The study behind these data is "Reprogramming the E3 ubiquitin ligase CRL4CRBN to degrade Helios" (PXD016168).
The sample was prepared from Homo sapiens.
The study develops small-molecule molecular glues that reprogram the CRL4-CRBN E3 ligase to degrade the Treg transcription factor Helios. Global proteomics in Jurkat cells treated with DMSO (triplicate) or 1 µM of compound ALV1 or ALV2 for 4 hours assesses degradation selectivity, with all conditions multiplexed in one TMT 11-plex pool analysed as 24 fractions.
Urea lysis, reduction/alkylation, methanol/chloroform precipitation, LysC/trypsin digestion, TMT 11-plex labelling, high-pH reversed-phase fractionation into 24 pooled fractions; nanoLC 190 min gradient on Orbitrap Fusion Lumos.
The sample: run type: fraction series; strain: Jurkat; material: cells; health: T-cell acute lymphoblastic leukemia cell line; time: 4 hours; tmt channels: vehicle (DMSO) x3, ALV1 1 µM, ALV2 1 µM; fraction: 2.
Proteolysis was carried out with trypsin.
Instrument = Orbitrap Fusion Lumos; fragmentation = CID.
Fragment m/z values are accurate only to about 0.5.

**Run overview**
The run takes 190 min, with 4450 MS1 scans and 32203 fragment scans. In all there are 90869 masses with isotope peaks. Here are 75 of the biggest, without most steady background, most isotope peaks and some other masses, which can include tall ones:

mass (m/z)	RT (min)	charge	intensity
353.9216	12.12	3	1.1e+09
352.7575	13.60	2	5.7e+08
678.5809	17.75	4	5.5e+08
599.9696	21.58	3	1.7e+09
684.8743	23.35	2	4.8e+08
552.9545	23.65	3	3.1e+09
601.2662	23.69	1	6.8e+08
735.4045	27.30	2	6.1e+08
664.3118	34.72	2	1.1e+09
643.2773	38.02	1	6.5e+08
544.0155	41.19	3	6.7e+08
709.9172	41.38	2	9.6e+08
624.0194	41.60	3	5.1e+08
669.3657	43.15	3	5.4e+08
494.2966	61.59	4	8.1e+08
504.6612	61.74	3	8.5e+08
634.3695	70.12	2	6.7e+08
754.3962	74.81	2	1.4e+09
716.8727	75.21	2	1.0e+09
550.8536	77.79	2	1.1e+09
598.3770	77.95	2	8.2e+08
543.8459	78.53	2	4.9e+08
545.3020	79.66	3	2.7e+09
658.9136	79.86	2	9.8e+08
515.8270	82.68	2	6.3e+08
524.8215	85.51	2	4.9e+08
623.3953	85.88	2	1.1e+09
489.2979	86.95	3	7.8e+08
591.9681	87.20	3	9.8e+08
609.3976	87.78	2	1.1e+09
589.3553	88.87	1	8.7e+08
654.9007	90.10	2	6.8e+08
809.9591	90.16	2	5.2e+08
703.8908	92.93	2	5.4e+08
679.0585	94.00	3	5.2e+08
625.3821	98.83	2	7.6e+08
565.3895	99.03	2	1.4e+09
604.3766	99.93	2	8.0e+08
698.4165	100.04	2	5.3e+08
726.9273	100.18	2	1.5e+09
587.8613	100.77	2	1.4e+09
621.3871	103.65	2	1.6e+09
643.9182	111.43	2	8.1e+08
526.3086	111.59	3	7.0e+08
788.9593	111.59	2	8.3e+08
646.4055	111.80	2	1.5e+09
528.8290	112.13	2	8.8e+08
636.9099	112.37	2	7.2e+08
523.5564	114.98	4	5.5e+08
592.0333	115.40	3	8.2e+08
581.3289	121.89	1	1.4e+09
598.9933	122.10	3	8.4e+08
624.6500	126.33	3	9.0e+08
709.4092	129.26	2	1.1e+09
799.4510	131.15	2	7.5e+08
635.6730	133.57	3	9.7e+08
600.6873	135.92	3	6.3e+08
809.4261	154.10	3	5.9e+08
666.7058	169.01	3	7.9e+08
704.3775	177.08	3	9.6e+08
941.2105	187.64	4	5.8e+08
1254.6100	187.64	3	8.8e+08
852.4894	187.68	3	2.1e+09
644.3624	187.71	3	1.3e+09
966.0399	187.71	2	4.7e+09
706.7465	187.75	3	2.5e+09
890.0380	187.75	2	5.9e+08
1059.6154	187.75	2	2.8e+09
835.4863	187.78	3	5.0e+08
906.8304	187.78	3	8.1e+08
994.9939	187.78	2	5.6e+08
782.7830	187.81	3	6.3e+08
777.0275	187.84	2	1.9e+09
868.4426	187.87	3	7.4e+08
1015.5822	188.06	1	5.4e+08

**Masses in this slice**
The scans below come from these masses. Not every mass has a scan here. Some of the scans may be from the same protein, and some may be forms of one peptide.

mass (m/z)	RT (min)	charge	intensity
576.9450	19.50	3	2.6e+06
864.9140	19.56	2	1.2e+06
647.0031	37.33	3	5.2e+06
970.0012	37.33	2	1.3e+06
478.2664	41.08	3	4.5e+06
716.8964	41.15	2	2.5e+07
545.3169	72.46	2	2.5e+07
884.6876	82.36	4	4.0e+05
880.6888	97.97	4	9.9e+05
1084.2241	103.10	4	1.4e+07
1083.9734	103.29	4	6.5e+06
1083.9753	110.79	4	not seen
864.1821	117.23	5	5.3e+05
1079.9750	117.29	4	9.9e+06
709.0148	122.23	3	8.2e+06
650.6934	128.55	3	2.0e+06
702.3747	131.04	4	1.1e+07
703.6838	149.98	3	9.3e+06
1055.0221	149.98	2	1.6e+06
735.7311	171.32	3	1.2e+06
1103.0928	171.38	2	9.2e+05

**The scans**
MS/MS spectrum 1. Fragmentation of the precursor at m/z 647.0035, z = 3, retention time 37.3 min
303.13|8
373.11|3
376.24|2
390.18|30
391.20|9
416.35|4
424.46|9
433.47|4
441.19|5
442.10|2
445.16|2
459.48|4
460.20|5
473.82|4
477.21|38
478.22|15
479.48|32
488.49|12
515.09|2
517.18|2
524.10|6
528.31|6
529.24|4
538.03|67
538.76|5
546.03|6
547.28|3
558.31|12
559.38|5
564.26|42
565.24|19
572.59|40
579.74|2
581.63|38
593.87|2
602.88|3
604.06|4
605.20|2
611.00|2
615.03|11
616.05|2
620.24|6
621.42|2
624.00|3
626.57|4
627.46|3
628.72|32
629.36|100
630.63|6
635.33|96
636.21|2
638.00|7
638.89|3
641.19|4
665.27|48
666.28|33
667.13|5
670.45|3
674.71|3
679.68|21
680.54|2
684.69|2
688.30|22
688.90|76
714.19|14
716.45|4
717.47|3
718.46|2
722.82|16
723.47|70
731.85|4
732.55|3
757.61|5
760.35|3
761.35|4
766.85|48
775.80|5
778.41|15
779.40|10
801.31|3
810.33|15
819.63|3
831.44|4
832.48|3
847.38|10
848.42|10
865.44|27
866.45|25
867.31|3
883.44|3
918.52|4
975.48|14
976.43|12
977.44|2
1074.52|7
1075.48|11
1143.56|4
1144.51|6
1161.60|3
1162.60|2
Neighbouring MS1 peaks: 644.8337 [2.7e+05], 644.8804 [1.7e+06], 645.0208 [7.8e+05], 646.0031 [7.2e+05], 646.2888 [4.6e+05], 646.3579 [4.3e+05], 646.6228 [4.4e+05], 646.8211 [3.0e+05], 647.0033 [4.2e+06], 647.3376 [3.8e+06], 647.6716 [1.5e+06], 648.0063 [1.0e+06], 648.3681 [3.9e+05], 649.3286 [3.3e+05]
Annotation: b9(2+) (538.03), y6 (665.27), y5 (564.26), b10(2+) (581.63), y4 (477.21), b8-H2O(2+) (479.48), b11-H2O(2+) (628.72), y3 (390.18), y8 (865.44), b12(2+) (688.30), y5 M+1 (565.24), b13-H2O(2+) (722.82), y4 M+1 (478.22), y7 (778.41), b8 (975.48), b8(2+) (488.49), b3 (558.31), y8-NH3 (848.42), y8-H2O (847.38), y3 M+1 (391.20), y2 (303.13), b9 (1074.52), b3 M+1 (559.38), b5 (716.45), b6 (831.44), b7 (918.52), b10-H2O (1143.56), y7-NH3 (761.35), y7-H2O (760.35), b10 (1161.60), b10 M+1 (1162.60), b2 (445.16)
Possible peptides:
1. [TMT6plex]-SQISADSGVSLTSSSQR | near certain
From: MAP kinase-activating death domain protein (MADD, Q8WXG6)

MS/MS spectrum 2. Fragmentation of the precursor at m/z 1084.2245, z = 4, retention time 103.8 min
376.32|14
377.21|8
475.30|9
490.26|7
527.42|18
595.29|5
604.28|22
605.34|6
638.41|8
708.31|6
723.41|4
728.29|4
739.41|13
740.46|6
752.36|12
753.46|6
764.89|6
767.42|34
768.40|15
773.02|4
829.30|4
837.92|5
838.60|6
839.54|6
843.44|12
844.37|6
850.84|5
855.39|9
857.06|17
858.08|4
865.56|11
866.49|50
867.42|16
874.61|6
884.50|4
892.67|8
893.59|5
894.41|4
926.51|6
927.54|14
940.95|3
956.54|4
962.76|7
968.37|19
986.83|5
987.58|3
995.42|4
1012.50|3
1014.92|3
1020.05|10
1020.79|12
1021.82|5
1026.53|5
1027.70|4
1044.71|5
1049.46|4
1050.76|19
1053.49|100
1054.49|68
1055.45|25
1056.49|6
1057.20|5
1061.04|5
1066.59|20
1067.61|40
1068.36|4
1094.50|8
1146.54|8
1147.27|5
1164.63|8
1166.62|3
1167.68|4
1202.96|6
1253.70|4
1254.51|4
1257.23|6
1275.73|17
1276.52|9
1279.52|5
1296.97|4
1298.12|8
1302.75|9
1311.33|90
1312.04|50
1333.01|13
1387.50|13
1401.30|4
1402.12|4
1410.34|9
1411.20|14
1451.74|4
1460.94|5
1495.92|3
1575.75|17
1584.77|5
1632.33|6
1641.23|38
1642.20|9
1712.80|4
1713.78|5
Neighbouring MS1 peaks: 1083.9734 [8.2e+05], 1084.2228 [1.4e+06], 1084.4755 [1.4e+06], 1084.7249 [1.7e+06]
Annotation: y8 (1053.49), b21(2+) (1311.33), y8 M+1 (1054.49), y8(2+) (527.42), b20(2+) (1275.73), y14(2+) (857.06), b33(3+) (1333.01), y6 (843.44), b23(2+) (1410.34), b18(2+) (1146.54), y6 M+1 (844.37), y7 (956.54), y14 (1712.80), y10 (1253.70), y5 (728.29)
Possible peptides:
1. [TMT6plex]-HTEDREEGMDVEEGEM[Oxidation]GDEEAPTTC[Carbamidomethyl]SIPIDYNLYR picked at isotope +1 | very likely
2. [TMT6plex]-HTEDREEGM[Oxidation]DVEEGEMGDEEAPTTC[Carbamidomethyl]SIPIDYNLYR picked at isotope +1 | long shot
Too few site-determining ions to place the modification firmly.
From: THO complex subunit 1 (THOC1, Q96FV9)

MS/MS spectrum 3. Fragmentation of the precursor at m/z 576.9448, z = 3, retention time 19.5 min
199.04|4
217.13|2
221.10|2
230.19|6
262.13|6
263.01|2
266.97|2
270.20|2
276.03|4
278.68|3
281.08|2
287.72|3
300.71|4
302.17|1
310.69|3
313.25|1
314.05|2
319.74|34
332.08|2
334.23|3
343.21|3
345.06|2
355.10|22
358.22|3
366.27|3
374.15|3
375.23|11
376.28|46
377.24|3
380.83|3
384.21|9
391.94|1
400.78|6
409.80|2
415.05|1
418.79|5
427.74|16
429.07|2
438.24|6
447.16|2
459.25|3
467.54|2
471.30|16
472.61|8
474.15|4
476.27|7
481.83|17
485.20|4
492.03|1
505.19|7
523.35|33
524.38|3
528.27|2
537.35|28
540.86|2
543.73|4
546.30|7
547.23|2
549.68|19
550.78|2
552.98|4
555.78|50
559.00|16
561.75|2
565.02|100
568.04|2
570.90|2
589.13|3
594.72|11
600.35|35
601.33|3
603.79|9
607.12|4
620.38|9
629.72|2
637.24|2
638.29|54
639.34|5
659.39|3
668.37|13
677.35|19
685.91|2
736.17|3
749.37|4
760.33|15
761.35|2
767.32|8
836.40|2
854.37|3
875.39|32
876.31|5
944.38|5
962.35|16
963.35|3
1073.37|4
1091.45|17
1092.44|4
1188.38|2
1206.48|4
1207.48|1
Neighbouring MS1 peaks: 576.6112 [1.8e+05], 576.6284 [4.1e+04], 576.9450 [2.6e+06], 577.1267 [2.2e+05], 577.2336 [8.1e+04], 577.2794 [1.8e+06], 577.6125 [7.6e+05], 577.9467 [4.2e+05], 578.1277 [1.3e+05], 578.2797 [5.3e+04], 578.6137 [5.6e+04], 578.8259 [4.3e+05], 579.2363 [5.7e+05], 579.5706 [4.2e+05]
Annotation: y7(2+) (565.02), y3 (638.29), y1 (376.28), b3 (600.35), y3(2+) (319.74), y2 (523.35), b5 (875.39), b7-H2O(2+) (537.35), b9(2+) or y9-H2O(2+) (677.35), b6(2+) (481.83), b7 (1091.45), b6 (962.35), y5(2+) (427.74), b2 (471.30), b4 (760.33), b9-H2O(2+) (668.37), b8-H2O(2+) (594.72), b8(2+) (603.79), y4(2+) (384.21), y3-H2O (620.38), b6-H2O(2+) (472.61), y4 (767.32), b7(2+) (546.30), b5(2+) (438.24), y2(2+) (262.13), b5 M+1 (876.31), b6-H2O (944.38), y3 M+1 (639.34), y6(2+) (485.20), b8 (1206.48), b7 M+1 (1092.44), y4-H2O (749.37), b3 M+1 (601.33), y5 (854.37), b6 M+1 (963.35), y1 M+1 (377.24), y2 M+1 (524.38), y5-H2O (836.40), b4 M+1 (761.35), b8 M+1 (1207.48)
Possible peptides:
1. [TMT6plex]-QIEC[Carbamidomethyl]DSEDM[Oxidation]K[TMT6plex] | near certain
From: THO complex subunit 1 (THOC1, Q96FV9)

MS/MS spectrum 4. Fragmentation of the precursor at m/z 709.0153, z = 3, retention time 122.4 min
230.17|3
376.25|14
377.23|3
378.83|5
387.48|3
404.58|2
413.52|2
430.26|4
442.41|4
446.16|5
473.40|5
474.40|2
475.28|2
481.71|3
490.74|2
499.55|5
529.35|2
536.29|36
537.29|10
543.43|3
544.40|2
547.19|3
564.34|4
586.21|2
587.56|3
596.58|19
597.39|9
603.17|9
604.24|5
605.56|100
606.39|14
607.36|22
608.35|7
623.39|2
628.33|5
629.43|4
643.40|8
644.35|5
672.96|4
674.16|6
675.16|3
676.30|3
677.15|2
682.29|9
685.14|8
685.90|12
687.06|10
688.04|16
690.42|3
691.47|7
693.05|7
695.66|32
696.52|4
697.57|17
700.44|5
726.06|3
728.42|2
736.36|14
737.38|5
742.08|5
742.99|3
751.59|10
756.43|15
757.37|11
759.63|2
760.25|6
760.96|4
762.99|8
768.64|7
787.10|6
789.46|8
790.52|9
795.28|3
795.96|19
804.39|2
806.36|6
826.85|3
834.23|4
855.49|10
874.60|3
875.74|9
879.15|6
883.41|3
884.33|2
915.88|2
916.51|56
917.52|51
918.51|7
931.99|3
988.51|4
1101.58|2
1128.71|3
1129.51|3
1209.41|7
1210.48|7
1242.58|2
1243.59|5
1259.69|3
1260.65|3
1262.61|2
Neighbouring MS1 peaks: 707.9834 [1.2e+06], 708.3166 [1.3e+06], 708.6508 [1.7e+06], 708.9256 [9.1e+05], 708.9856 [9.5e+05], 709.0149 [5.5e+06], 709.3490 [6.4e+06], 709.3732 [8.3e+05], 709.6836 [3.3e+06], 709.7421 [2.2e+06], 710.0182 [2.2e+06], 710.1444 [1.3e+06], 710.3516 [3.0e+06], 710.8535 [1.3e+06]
Annotation: y8(2+) (605.56), b5 (916.51), y2 (536.29), b9(2+) (695.66), y3 (607.36), b4 (756.43), y4 (736.36), y1 (376.25), y2 M+1 (537.29), b12(2+) (875.74), b3 (643.40), y3 M+1 (608.35), y4 M+1 (737.38), y5 (883.41), y1 M+1 (377.23), b2 (529.35), b8 (1242.58)
Possible peptides:
1. [TMT6plex]-LWNLC[Carbamidomethyl]PDNM[Oxidation]EAC[Carbamidomethyl]K[TMT6plex] | near certain
From: THO complex subunit 1 (THOC1, Q96FV9)

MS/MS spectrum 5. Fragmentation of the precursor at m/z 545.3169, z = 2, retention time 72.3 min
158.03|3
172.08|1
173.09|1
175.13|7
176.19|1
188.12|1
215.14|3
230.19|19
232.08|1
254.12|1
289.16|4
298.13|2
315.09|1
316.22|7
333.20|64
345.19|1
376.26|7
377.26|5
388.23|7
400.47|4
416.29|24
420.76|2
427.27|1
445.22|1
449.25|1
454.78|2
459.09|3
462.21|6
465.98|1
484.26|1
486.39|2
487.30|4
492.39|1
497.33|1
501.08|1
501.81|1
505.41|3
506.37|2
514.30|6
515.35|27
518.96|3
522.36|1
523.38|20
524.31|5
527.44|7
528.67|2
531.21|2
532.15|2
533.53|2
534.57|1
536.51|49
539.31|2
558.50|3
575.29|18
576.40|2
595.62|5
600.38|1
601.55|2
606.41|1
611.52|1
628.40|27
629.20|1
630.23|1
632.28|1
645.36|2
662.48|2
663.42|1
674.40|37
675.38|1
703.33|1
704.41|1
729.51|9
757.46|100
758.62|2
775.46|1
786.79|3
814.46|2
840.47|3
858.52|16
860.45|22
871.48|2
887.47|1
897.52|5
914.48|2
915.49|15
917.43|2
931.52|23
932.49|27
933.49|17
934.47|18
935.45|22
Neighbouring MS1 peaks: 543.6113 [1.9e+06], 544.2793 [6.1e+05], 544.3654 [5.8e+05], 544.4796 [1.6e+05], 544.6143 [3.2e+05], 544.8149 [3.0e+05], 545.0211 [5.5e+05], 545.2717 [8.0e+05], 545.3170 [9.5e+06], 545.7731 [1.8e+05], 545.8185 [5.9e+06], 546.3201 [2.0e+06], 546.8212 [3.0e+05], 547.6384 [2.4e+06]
Annotation: b4 (757.46), y3 (333.20), parent-H2O(2+) (536.51), y6 (674.40), b2 (515.35), b3 (628.40), b1 (416.29), y5 (575.29), b5 (858.52), b6 (915.49), y1 (175.13), a1 (388.23), y3-NH3 (316.22), y4 (462.21), b6-H2O (897.52), a2 (487.30), y2-NH3 (215.14), y1-NH3 (158.03), b5-H2O (840.47), y5 M+1 (576.40), b4 M+1 (758.62), b3 M+1 (629.20), y6 M+1 (675.38)
Possible peptides:
1. [TMT6plex]-WVLETGR | near certain
From: Nuclear pore membrane glycoprotein 210 (NUP210, Q8TEM1)

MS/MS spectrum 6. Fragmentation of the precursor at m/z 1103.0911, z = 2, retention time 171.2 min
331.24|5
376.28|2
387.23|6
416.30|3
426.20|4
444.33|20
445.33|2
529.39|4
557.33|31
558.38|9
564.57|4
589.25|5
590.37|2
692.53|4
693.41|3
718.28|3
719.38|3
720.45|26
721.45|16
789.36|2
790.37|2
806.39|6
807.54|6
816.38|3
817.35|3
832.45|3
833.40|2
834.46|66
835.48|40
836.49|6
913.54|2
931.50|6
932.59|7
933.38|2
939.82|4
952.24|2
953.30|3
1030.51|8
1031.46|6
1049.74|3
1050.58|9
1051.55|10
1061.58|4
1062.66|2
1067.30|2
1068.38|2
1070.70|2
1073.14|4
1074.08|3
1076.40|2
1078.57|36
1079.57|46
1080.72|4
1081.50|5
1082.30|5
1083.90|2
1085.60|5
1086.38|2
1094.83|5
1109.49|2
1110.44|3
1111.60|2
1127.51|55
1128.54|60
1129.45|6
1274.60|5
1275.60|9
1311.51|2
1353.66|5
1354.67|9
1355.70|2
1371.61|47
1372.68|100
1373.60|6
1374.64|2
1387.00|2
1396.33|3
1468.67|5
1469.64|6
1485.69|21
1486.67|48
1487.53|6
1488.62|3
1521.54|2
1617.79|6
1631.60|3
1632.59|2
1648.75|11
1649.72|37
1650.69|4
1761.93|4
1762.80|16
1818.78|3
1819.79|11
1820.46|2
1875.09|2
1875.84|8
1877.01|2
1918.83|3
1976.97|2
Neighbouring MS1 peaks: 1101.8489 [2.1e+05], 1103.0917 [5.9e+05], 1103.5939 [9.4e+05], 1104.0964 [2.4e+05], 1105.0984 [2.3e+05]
Annotation: b5 (834.46), y10 (1127.51), y12 (1371.61), b5 M+1 (835.48), b7 (1078.57), b3 (557.33), b4 (720.45), y13 (1485.69), b2 (444.33), b4 M+1 (721.45), y14 (1648.75), y12-NH3 (1354.67), a7 (1050.58), b3 M+1 (558.38), y9 (1030.51), b6 (931.50), a5 (806.39), y9 M+1 (1031.46), y3 (387.23), y12-H2O (1353.66), y13-NH3 (1468.67), y11 (1274.60), y5 (589.25), b1 (331.24), a3 (529.39), a4 (692.53), b7-NH3 (1061.58), b2-H2O (426.20), y15 (1761.93), y10-NH3 (1110.44), a2 (416.30), y6 (718.28), y7 (832.45), b14 (1818.78), b2 M+1 (445.33), y10-H2O (1109.49), b7-NH3 M+1 (1062.66), y10-NH3 M+1 (1111.60), b6-H2O (913.54), y5 M+1 (590.37)
Possible peptides:
1. [TMT6plex]-TLLYNPFPPTNESDVIR | near certain
From: U3 small nucleolar RNA-associated protein 4 homolog (UTP4, Q969X6)

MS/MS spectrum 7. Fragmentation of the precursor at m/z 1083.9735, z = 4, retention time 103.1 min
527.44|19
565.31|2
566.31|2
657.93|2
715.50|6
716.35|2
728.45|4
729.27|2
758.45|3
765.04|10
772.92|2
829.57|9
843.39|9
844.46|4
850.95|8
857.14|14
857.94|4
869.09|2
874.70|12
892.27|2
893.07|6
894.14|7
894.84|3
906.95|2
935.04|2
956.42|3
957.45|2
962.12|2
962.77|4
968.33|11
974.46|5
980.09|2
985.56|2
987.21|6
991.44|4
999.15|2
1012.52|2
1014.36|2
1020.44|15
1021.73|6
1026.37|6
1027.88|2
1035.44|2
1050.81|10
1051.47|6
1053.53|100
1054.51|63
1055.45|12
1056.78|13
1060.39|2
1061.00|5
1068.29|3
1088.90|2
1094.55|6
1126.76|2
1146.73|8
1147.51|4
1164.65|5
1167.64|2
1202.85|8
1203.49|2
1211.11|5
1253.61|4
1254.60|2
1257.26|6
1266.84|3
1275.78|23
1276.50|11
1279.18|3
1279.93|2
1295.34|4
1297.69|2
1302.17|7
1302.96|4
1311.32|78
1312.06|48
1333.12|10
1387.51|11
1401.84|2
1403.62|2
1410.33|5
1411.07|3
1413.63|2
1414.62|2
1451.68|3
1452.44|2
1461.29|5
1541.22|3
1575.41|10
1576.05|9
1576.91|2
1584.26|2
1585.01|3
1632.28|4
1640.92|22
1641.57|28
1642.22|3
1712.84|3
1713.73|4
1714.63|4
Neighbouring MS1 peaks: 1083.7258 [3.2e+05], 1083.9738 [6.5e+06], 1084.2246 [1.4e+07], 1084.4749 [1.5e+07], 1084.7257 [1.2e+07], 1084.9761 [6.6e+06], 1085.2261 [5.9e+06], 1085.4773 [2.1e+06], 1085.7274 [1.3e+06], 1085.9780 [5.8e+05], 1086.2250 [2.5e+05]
Annotation: y8 (1053.53), b21(2+) (1311.32), y8 M+1 (1054.51), b20(2+) (1275.78), b27(2+) (1640.92), y8(2+) (527.44), y14(2+) (857.14), b26(3+) (1056.78), b21(3+) (874.70), b11(2+) or b18(3+) (765.04), y27(2+) (1576.05), y6 (843.39), b12(2+) (829.57), b18(2+) (1146.73), b20(3+) (850.95), b19(2+) (1211.11), y5 (728.45), y10 (1253.61), y14 M+1 (1713.73), y6 M+1 (844.46), y14 (1712.84), y7 (956.42), y10 M+1 (1254.60), y5 M+1 (729.27), b26(2+) (1584.26)
Possible peptides:
1. [TMT6plex]-HTEDREEGMDVEEGEM[Oxidation]GDEEAPTTC[Carbamidomethyl]SIPIDYNLYR | near certain
From: THO complex subunit 1 (THOC1, Q96FV9)

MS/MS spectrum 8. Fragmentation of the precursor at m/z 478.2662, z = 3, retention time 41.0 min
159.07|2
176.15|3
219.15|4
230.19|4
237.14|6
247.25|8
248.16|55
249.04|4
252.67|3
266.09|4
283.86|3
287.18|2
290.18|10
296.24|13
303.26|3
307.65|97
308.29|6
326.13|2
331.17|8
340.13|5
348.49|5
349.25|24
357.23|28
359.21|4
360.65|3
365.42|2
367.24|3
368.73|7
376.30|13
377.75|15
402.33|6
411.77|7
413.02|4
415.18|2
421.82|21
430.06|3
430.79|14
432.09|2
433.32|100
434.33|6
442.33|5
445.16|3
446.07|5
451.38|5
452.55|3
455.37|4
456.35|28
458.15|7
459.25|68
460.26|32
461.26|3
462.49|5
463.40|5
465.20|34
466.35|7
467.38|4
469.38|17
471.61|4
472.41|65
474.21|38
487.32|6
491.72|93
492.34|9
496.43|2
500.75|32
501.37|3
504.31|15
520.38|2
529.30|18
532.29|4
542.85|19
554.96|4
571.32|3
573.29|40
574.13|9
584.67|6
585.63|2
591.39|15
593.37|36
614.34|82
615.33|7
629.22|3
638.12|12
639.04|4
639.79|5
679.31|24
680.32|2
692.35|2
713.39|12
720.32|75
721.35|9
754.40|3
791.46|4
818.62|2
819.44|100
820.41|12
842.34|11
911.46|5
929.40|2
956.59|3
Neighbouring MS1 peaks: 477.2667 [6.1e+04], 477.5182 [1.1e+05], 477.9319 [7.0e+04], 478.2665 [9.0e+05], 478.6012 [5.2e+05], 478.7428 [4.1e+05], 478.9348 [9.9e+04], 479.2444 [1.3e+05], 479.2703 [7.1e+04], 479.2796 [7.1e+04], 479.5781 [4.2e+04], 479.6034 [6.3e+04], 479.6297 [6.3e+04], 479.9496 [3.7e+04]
Annotation: y2 (433.32), b7-H2O(2+) (491.72), parent-H2O(3+) (472.41), b6(2+) (465.20), b7(2+) (500.75), b6-H2O(2+) (456.35), b4 (679.31), b5(2+) (421.82), b8(2+) (529.30), y4 (591.39), y5(2+) (377.75), y3 (504.31), y1 (376.30), y4(2+) (296.24), b5 (842.34), b4-H2O(2+) (331.17), y2 M+1 (434.33), b3 (532.29), y5 (754.40), b4 M+1 (680.32), b6 (929.40)
Possible peptides:
1. [TMT6plex]-SNTFYSAGK[TMT6plex] | near certain
From: THO complex subunit 1 (THOC1, Q96FV9)

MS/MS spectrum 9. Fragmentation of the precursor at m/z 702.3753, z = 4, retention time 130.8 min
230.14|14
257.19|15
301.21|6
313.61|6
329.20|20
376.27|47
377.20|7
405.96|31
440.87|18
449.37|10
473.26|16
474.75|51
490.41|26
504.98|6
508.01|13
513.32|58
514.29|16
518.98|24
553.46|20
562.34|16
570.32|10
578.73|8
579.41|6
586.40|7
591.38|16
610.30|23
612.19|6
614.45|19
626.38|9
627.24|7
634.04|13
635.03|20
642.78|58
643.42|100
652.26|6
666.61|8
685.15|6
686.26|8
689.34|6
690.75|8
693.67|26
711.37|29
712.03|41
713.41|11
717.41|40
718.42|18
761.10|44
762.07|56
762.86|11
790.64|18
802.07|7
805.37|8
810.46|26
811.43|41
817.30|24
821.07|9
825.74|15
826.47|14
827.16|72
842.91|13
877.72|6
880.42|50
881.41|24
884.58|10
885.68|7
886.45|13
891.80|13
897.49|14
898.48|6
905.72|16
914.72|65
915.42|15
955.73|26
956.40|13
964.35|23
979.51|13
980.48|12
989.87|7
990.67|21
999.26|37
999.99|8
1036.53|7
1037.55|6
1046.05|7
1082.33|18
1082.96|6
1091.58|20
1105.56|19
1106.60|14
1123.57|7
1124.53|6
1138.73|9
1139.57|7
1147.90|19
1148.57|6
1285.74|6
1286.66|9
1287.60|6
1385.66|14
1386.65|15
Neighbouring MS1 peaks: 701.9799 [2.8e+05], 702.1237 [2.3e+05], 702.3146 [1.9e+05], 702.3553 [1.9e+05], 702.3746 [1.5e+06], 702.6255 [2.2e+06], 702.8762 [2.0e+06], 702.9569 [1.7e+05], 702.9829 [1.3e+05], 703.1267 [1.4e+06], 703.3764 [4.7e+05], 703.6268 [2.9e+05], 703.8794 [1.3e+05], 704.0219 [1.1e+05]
Annotation: y21(3+) (827.16), y15(2+) (914.72), y2 or b3 (513.32), b12(2+) (762.07), y11(3+) (474.75), b6 (880.42), y1 (376.27), y12(2+) (761.10), b21(3+) (811.43), b5 (717.41), b17(2+) (999.26), y5(2+) (405.96), y11(2+) (711.37), y5 (810.46), b11(2+) (693.67), b16(2+) or y16-NH3(2+) (955.73), b6 M+1 (881.41), y15(3+) (610.30), b1 (329.20), y19(2+) or b20(2+) (1147.90), b9-H2O (1105.56), y9(2+) (614.45), b5 M+1 (718.42), b13(2+) (790.64), b9(2+) or y13(3+) (562.34), y2(2+) or b3(2+) (257.19), y6 (897.49), b11 (1385.66), b9-H2O M+1 (1106.60), b7 (979.51), y13(2+) (842.91), y14(2+) (886.45), y4 (713.41), b4 (570.32), y6(2+) (449.37), b10 (1286.66), y3 (626.38), y1 M+1 (377.20), b8 (1036.53), b9 (1123.57), b10 M+1 (1287.60), b8 M+1 (1037.55), y3(2+) (313.61), a1 (301.21), b9 M+1 (1124.53), y6 M+1 (898.48)
Possible peptides:
1. [TMT6plex]-VPSGFYVGSYVHGAMQSPSLHK[TMT6plex] | near certain
From: Elongation factor Ts, mitochondrial (TSFM, P43897)

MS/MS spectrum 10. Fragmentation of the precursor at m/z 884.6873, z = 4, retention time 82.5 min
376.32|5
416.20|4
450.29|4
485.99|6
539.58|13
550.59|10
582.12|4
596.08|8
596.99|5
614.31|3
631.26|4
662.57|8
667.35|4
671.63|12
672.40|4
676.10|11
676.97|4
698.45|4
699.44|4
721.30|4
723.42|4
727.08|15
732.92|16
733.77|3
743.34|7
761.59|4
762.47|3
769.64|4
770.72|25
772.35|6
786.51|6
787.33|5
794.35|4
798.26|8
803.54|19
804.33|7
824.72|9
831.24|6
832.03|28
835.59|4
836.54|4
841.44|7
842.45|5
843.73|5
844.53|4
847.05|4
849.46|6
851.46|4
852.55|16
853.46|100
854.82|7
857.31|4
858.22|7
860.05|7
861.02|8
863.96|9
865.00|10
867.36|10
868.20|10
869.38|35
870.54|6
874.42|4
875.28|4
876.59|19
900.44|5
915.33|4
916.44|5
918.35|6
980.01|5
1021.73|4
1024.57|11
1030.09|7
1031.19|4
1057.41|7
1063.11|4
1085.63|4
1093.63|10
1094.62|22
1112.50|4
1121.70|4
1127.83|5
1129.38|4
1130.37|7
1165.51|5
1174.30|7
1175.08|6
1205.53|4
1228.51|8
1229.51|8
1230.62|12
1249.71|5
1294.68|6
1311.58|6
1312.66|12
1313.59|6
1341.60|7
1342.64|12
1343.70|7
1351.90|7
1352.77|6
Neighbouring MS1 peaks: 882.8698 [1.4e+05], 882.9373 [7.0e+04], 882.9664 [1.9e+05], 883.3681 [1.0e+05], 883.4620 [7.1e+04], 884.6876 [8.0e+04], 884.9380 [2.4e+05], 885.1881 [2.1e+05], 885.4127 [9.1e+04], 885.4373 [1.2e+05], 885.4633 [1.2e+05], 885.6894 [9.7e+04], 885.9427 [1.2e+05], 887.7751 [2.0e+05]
Annotation: b21(3+) (803.54), b14(2+) (852.55), b8(2+) (539.58), y11(2+) (671.63), b10(2+) (676.10), y20(2+) (1093.63), y10 (1228.51), y10 M+1 (1229.51), y11 (1341.60), y7 (915.33), b5 (835.59), b4 (698.45), y9 (1129.38)
Possible peptides:
1. [TMT6plex]-QIVQHGGQLC[Carbamidomethyl]PAQGPGVTHIVVDEGM[Oxidation]DYER | near certain
From: DNA polymerase lambda (POLL, Q9UGP5)

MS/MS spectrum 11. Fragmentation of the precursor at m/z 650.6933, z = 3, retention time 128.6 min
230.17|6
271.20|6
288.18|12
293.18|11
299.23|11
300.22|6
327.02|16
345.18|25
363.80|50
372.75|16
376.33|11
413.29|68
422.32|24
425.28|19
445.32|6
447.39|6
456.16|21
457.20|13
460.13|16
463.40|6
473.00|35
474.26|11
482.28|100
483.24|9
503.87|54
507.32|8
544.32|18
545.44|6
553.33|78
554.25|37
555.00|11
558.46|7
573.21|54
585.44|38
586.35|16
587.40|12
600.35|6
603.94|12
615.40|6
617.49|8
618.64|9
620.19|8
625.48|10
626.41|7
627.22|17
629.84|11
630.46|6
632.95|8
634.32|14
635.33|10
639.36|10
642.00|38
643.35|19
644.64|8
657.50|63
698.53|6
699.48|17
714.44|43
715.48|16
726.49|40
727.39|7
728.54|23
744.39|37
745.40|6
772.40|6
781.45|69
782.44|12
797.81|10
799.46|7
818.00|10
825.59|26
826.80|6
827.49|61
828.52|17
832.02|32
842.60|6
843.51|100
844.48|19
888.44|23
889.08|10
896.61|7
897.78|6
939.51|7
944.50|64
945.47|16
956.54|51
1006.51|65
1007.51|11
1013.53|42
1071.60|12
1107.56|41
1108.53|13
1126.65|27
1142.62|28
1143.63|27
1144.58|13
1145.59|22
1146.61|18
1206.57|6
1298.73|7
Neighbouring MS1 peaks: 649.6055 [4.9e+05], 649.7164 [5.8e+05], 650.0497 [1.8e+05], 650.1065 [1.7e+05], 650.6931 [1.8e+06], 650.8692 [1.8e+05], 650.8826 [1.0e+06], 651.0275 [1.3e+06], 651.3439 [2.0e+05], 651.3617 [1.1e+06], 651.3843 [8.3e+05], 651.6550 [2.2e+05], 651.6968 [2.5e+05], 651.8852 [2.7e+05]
Annotation: y4 (482.28), b7 (843.51), y5 (553.33), y7 (781.45), b8 (1006.51), y8 (944.50), b8(2+) (503.87), y9 (1107.56), b9(2+) (585.44), b6 (744.39), y8(2+) (473.00), b14(2+) (832.02), y15(2+) or b7-H2O (825.59), b15(2+) (888.44), b7 M+1 (844.48), b5 (643.35), y3 (425.28), b4 (544.32), b11(2+) (699.48), y8 M+1 (945.47), y9 M+1 (1108.53), y2 (288.18), y10(2+) (603.94), y7 M+1 (782.44), b8 M+1 (1007.51), b5-H2O (625.48), y4 M+1 (483.24), parent-H2O(3+) (644.64), b10 (1298.73), b6 M+1 (745.40), y10 (1206.57), a5 (615.40), y2-NH3 (271.20), b4 M+1 (545.44)
Possible peptides:
1. [TMT6plex]-AVGSVTVYYEVAGHLR | near certain
From: Nuclear pore membrane glycoprotein 210 (NUP210, Q8TEM1)

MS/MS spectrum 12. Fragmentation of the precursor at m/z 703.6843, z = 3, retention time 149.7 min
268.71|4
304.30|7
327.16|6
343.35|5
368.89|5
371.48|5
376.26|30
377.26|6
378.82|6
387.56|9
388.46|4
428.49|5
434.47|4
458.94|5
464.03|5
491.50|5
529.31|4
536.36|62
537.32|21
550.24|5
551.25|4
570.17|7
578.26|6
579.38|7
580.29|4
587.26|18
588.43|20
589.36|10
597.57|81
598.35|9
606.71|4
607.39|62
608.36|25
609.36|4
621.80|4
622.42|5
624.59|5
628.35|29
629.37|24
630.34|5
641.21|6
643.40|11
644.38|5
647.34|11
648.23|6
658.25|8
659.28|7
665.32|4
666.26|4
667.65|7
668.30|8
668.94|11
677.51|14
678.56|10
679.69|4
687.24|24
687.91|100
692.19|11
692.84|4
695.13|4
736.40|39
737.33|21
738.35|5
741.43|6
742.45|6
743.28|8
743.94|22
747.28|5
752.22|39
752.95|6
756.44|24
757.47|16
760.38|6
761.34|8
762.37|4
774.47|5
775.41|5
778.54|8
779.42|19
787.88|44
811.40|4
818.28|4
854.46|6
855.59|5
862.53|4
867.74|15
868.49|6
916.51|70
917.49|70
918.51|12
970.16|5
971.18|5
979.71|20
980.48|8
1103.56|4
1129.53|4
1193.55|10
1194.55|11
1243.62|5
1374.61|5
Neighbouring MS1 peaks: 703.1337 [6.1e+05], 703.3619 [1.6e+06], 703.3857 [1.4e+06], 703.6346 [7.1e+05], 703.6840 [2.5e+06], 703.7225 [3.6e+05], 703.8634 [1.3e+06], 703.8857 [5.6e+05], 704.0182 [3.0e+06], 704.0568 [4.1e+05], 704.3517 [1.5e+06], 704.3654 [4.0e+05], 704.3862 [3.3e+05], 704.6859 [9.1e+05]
Relative to scan 4, the neutral mass is about 15.99 Da lighter. The peaks in common include that scan's b2, b3, b4, b5, y1, y2, y3 and y4. Shifted by that mass, divided by the ion's charge: that scan's b9(2+) to 687.24, b12(2+) to 867.74, y8(2+) to 597.57.
Annotation: y8(2+) (597.57), b5 (916.51), y2 (536.36), y3 (607.39), y4 (736.40), b10(2+) (752.22), y1 (376.26), y3 M+1 (608.36), b4 (756.44), b9(2+) (687.24), y4 M+1 (737.33), y2 M+1 (537.32), y8-H2O(2+) (588.43), b12(2+) (867.74), y9(2+) (677.51), b3 (643.40), y8 (1193.55), b11-H2O(2+) (778.54), y9-H2O(2+) (668.30), y1 M+1 (377.26), b3 M+1 (644.38), b1 (343.35), b8(2+) (621.80), y2(2+) (268.71), b2 (529.31)
Possible peptides:
1. [TMT6plex]-LWNLC[Carbamidomethyl]PDNMEAC[Carbamidomethyl]K[TMT6plex] | near certain
From: THO complex subunit 1 (THOC1, Q96FV9)

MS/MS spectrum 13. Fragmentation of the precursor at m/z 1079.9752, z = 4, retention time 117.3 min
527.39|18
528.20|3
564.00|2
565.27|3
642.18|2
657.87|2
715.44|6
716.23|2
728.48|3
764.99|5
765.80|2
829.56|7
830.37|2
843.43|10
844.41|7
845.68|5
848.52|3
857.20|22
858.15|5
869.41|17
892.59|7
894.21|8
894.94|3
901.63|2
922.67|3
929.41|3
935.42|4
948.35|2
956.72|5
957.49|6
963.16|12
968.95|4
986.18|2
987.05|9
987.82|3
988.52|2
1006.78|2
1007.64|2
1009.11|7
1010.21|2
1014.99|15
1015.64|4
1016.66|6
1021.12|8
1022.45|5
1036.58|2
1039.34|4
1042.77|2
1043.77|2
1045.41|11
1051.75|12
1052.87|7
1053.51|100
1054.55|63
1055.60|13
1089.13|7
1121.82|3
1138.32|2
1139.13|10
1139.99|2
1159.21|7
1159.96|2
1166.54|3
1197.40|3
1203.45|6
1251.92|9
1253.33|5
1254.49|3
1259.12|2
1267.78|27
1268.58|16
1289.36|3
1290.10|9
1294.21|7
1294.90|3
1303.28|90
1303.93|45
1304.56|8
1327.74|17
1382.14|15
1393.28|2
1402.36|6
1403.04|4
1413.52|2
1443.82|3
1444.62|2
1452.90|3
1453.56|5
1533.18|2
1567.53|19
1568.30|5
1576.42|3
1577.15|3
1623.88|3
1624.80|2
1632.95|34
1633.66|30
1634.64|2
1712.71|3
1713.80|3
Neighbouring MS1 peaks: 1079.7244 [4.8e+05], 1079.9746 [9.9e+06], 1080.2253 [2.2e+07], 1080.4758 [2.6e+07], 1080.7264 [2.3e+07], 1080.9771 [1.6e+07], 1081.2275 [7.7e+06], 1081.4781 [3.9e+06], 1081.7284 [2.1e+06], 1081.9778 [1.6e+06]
Compared with scan 7, this peptide measures about 15.99 Da lighter. Shared peaks include that scan's y5, y6, y8, y8(2+), y14 and y14(2+). Shifted by that mass, divided by the ion's charge: scan 7's b20(2+) to 1267.78, b21(2+) to 1303.28, b21(3+) to 869.41, b27(2+) to 1632.95.
Annotation: y8 (1053.51), b21(2+) (1303.28), y8 M+1 (1054.55), b27(2+) (1632.95), b20(2+) (1267.78), y14(2+) (857.20), y8(2+) (527.39), b21(3+) (869.41), y6 (843.43), b31(3+) (1251.92), b15(2+) (987.05), b13(2+) (894.21), y6 M+1 (844.41), y14 (1712.71), y14 M+1 (1713.80), y4 (565.27), y5 (728.48)
Possible peptides:
1. [TMT6plex]-HTEDREEGMDVEEGEMGDEEAPTTC[Carbamidomethyl]SIPIDYNLYR | near certain
From: THO complex subunit 1 (THOC1, Q96FV9)

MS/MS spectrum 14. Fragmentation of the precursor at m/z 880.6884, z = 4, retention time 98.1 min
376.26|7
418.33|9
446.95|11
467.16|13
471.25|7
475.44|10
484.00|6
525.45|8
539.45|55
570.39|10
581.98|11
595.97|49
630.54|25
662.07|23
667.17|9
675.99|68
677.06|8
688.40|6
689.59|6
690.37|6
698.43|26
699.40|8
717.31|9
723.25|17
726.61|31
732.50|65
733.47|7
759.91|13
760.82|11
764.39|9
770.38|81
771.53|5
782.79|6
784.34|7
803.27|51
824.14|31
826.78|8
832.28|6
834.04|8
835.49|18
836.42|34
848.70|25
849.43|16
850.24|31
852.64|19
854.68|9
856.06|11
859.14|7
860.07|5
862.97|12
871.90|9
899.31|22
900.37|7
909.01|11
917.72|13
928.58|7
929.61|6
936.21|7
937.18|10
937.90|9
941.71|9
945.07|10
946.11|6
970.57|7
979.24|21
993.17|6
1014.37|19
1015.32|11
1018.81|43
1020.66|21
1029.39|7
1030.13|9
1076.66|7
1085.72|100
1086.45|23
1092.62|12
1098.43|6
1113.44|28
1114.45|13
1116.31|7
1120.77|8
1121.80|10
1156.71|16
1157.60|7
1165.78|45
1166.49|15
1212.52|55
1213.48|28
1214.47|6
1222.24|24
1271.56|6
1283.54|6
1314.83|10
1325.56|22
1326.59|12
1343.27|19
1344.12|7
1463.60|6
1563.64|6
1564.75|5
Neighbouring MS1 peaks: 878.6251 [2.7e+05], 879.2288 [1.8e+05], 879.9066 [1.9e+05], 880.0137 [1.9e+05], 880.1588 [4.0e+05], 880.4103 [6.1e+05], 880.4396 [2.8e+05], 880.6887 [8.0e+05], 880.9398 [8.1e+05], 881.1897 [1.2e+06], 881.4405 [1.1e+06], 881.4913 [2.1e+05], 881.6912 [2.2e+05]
Against scan 10, this peptide measures about 16.00 Da lighter. Shared peaks include that scan's b4, b5, b8(2+), b10(2+), b14(2+) and b21(3+). Moved by the same mass, divided by the ion's charge: scan 10's y7 to 899.31, y9 to 1113.44, y10 to 1212.52, y11 to 1325.56, y20(2+) to 1085.72.
Annotation: y20(2+) (1085.72), y6 (770.38), b10(2+) (675.99), b19(3+) (732.50), y10 (1212.52), b8(2+) (539.45), b21(3+) (803.27), b9(2+) (595.97), y21(2+) (1165.78), b27(3+) (1018.81), b22(3+) (836.42), b13(2+) (824.14), y9 (1113.44), y10 M+1 (1213.48), b4 (698.43), y22(2+) (1222.24), y7 (899.31), y11 (1325.56), b18-H2O(2+) (1020.66), b17(2+) (979.24), y8 (1014.37), b14(2+) (852.64), y25(2+) (1343.27), b5 (835.49), y21-H2O(2+) (1156.71), y9 M+1 (1114.45), y3 (467.16), b12(2+) (759.91), y11 M+1 (1326.59), y8 M+1 (1015.32), y16(2+) (909.01), b6(2+) (446.95), b7(2+) (475.44), y24(2+) (1314.83), b3 (570.39), b5(2+) (418.33), y26(3+) (941.71), y17(2+) (937.90), b4 M+1 (699.40), y20-H2O(2+) (1076.66), y7 M+1 (900.37), y17-H2O(2+) (928.58), b2 (471.25), y13 (1563.64), y13 M+1 (1564.75), y6 M+1 (771.53)
Possible peptides:
1. [TMT6plex]-QIVQHGGQLC[Carbamidomethyl]PAQGPGVTHIVVDEGMDYER | near certain
From: DNA polymerase lambda (POLL, Q9UGP5)

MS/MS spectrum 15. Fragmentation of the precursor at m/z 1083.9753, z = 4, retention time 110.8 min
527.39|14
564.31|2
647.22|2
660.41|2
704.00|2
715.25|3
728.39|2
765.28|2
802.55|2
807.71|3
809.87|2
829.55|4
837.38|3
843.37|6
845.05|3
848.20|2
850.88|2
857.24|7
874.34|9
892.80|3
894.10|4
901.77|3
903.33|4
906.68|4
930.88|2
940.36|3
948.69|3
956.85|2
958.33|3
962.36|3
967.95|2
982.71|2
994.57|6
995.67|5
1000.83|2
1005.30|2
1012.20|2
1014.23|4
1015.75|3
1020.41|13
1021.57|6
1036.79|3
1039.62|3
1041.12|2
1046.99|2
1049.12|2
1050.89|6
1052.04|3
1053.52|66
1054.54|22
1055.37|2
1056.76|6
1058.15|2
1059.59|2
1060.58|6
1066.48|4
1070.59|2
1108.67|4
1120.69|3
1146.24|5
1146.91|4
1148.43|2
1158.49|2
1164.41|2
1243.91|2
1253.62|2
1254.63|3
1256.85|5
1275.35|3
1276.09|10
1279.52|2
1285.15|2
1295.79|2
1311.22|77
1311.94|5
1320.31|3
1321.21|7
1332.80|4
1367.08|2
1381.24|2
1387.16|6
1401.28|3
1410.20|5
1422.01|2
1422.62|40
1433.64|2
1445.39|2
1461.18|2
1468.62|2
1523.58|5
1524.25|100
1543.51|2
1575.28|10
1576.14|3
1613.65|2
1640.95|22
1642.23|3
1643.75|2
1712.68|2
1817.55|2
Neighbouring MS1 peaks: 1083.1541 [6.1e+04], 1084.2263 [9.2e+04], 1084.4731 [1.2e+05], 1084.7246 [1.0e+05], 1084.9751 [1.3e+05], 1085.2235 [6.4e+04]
The same precursor as scan 7, but 8 min later. A modification may sit on another residue here, which would move the fragments between the two sites. Shared peaks include scan 7's b21(2+), b21(3+), b27(2+), y5, y6, y8 and y8(2+).
Annotation: b21(2+) (1311.22), y8 (1053.52), b27(2+) (1640.95), y8 M+1 (1054.54), y8(2+) (527.39), b26-H2O(2+) (1575.28), b21(3+) (874.34), y6 (843.37), b23(2+) (1410.20), y5 (728.39)
Possible peptides:
1. [TMT6plex]-HTEDREEGM[Oxidation]DVEEGEMGDEEAPTTC[Carbamidomethyl]SIPIDYNLYR | toss-up
2. [TMT6plex]-HTEDREEGMDVEEGEM[Oxidation]GDEEAPTTC[Carbamidomethyl]SIPIDYNLYR | toss-up
Too few site-determining ions to place the modification firmly.
From: THO complex subunit 1 (THOC1, Q96FV9)

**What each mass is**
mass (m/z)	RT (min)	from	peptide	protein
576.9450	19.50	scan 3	[TMT6plex]-QIEC[Carbamidomethyl]DSEDM[Oxidation]K[TMT6plex]	THOC1
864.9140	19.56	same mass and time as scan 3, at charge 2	[TMT6plex]-QIEC[Carbamidomethyl]DSEDM[Oxidation]K[TMT6plex]	THOC1
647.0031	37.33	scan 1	[TMT6plex]-SQISADSGVSLTSSSQR	MADD
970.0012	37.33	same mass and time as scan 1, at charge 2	[TMT6plex]-SQISADSGVSLTSSSQR	MADD
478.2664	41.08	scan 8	[TMT6plex]-SNTFYSAGK[TMT6plex]	THOC1
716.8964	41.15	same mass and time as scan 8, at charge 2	[TMT6plex]-SNTFYSAGK[TMT6plex]	THOC1
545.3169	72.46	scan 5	[TMT6plex]-WVLETGR	NUP210
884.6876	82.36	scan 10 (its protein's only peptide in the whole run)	[TMT6plex]-QIVQHGGQLC[Carbamidomethyl]PAQGPGVTHIVVDEGM[Oxidation]DYER	POLL (rests on one peptide)
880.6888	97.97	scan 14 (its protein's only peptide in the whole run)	[TMT6plex]-QIVQHGGQLC[Carbamidomethyl]PAQGPGVTHIVVDEGMDYER	POLL (rests on one peptide)
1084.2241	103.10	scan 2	[TMT6plex]-HTEDREEGMDVEEGEM[Oxidation]GDEEAPTTC[Carbamidomethyl]SIPIDYNLYR picked at isotope +1 (site uncertain)	THOC1
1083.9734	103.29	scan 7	[TMT6plex]-HTEDREEGMDVEEGEM[Oxidation]GDEEAPTTC[Carbamidomethyl]SIPIDYNLYR	THOC1
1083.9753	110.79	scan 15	[TMT6plex]-HTEDREEGM[Oxidation]DVEEGEMGDEEAPTTC[Carbamidomethyl]SIPIDYNLYR (site uncertain)	THOC1
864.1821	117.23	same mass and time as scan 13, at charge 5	[TMT6plex]-HTEDREEGMDVEEGEMGDEEAPTTC[Carbamidomethyl]SIPIDYNLYR	THOC1
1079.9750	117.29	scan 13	[TMT6plex]-HTEDREEGMDVEEGEMGDEEAPTTC[Carbamidomethyl]SIPIDYNLYR	THOC1
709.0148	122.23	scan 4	[TMT6plex]-LWNLC[Carbamidomethyl]PDNM[Oxidation]EAC[Carbamidomethyl]K[TMT6plex]	THOC1
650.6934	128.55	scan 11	[TMT6plex]-AVGSVTVYYEVAGHLR	NUP210
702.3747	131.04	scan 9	[TMT6plex]-VPSGFYVGSYVHGAMQSPSLHK[TMT6plex]	TSFM
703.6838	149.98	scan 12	[TMT6plex]-LWNLC[Carbamidomethyl]PDNMEAC[Carbamidomethyl]K[TMT6plex]	THOC1
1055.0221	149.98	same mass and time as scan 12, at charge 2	[TMT6plex]-LWNLC[Carbamidomethyl]PDNMEAC[Carbamidomethyl]K[TMT6plex]	THOC1
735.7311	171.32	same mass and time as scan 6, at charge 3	[TMT6plex]-TLLYNPFPPTNESDVIR	UTP4
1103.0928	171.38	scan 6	[TMT6plex]-TLLYNPFPPTNESDVIR	UTP4

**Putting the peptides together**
- Scans 2, 3, 4, 7, 8, 12, 13 and 15: 4 peptides of THO complex subunit 1 (THOC1, Q96FV9). These scans cover residues 125-133, 202-236, 441-453 and 601-610 of its 657 residues.
- Scans 5 and 11: 2 peptides of Nuclear pore membrane glycoprotein 210 (NUP210, Q8TEM1). These scans cover residues 358-364 and 1529-1544 of its 1887 residues.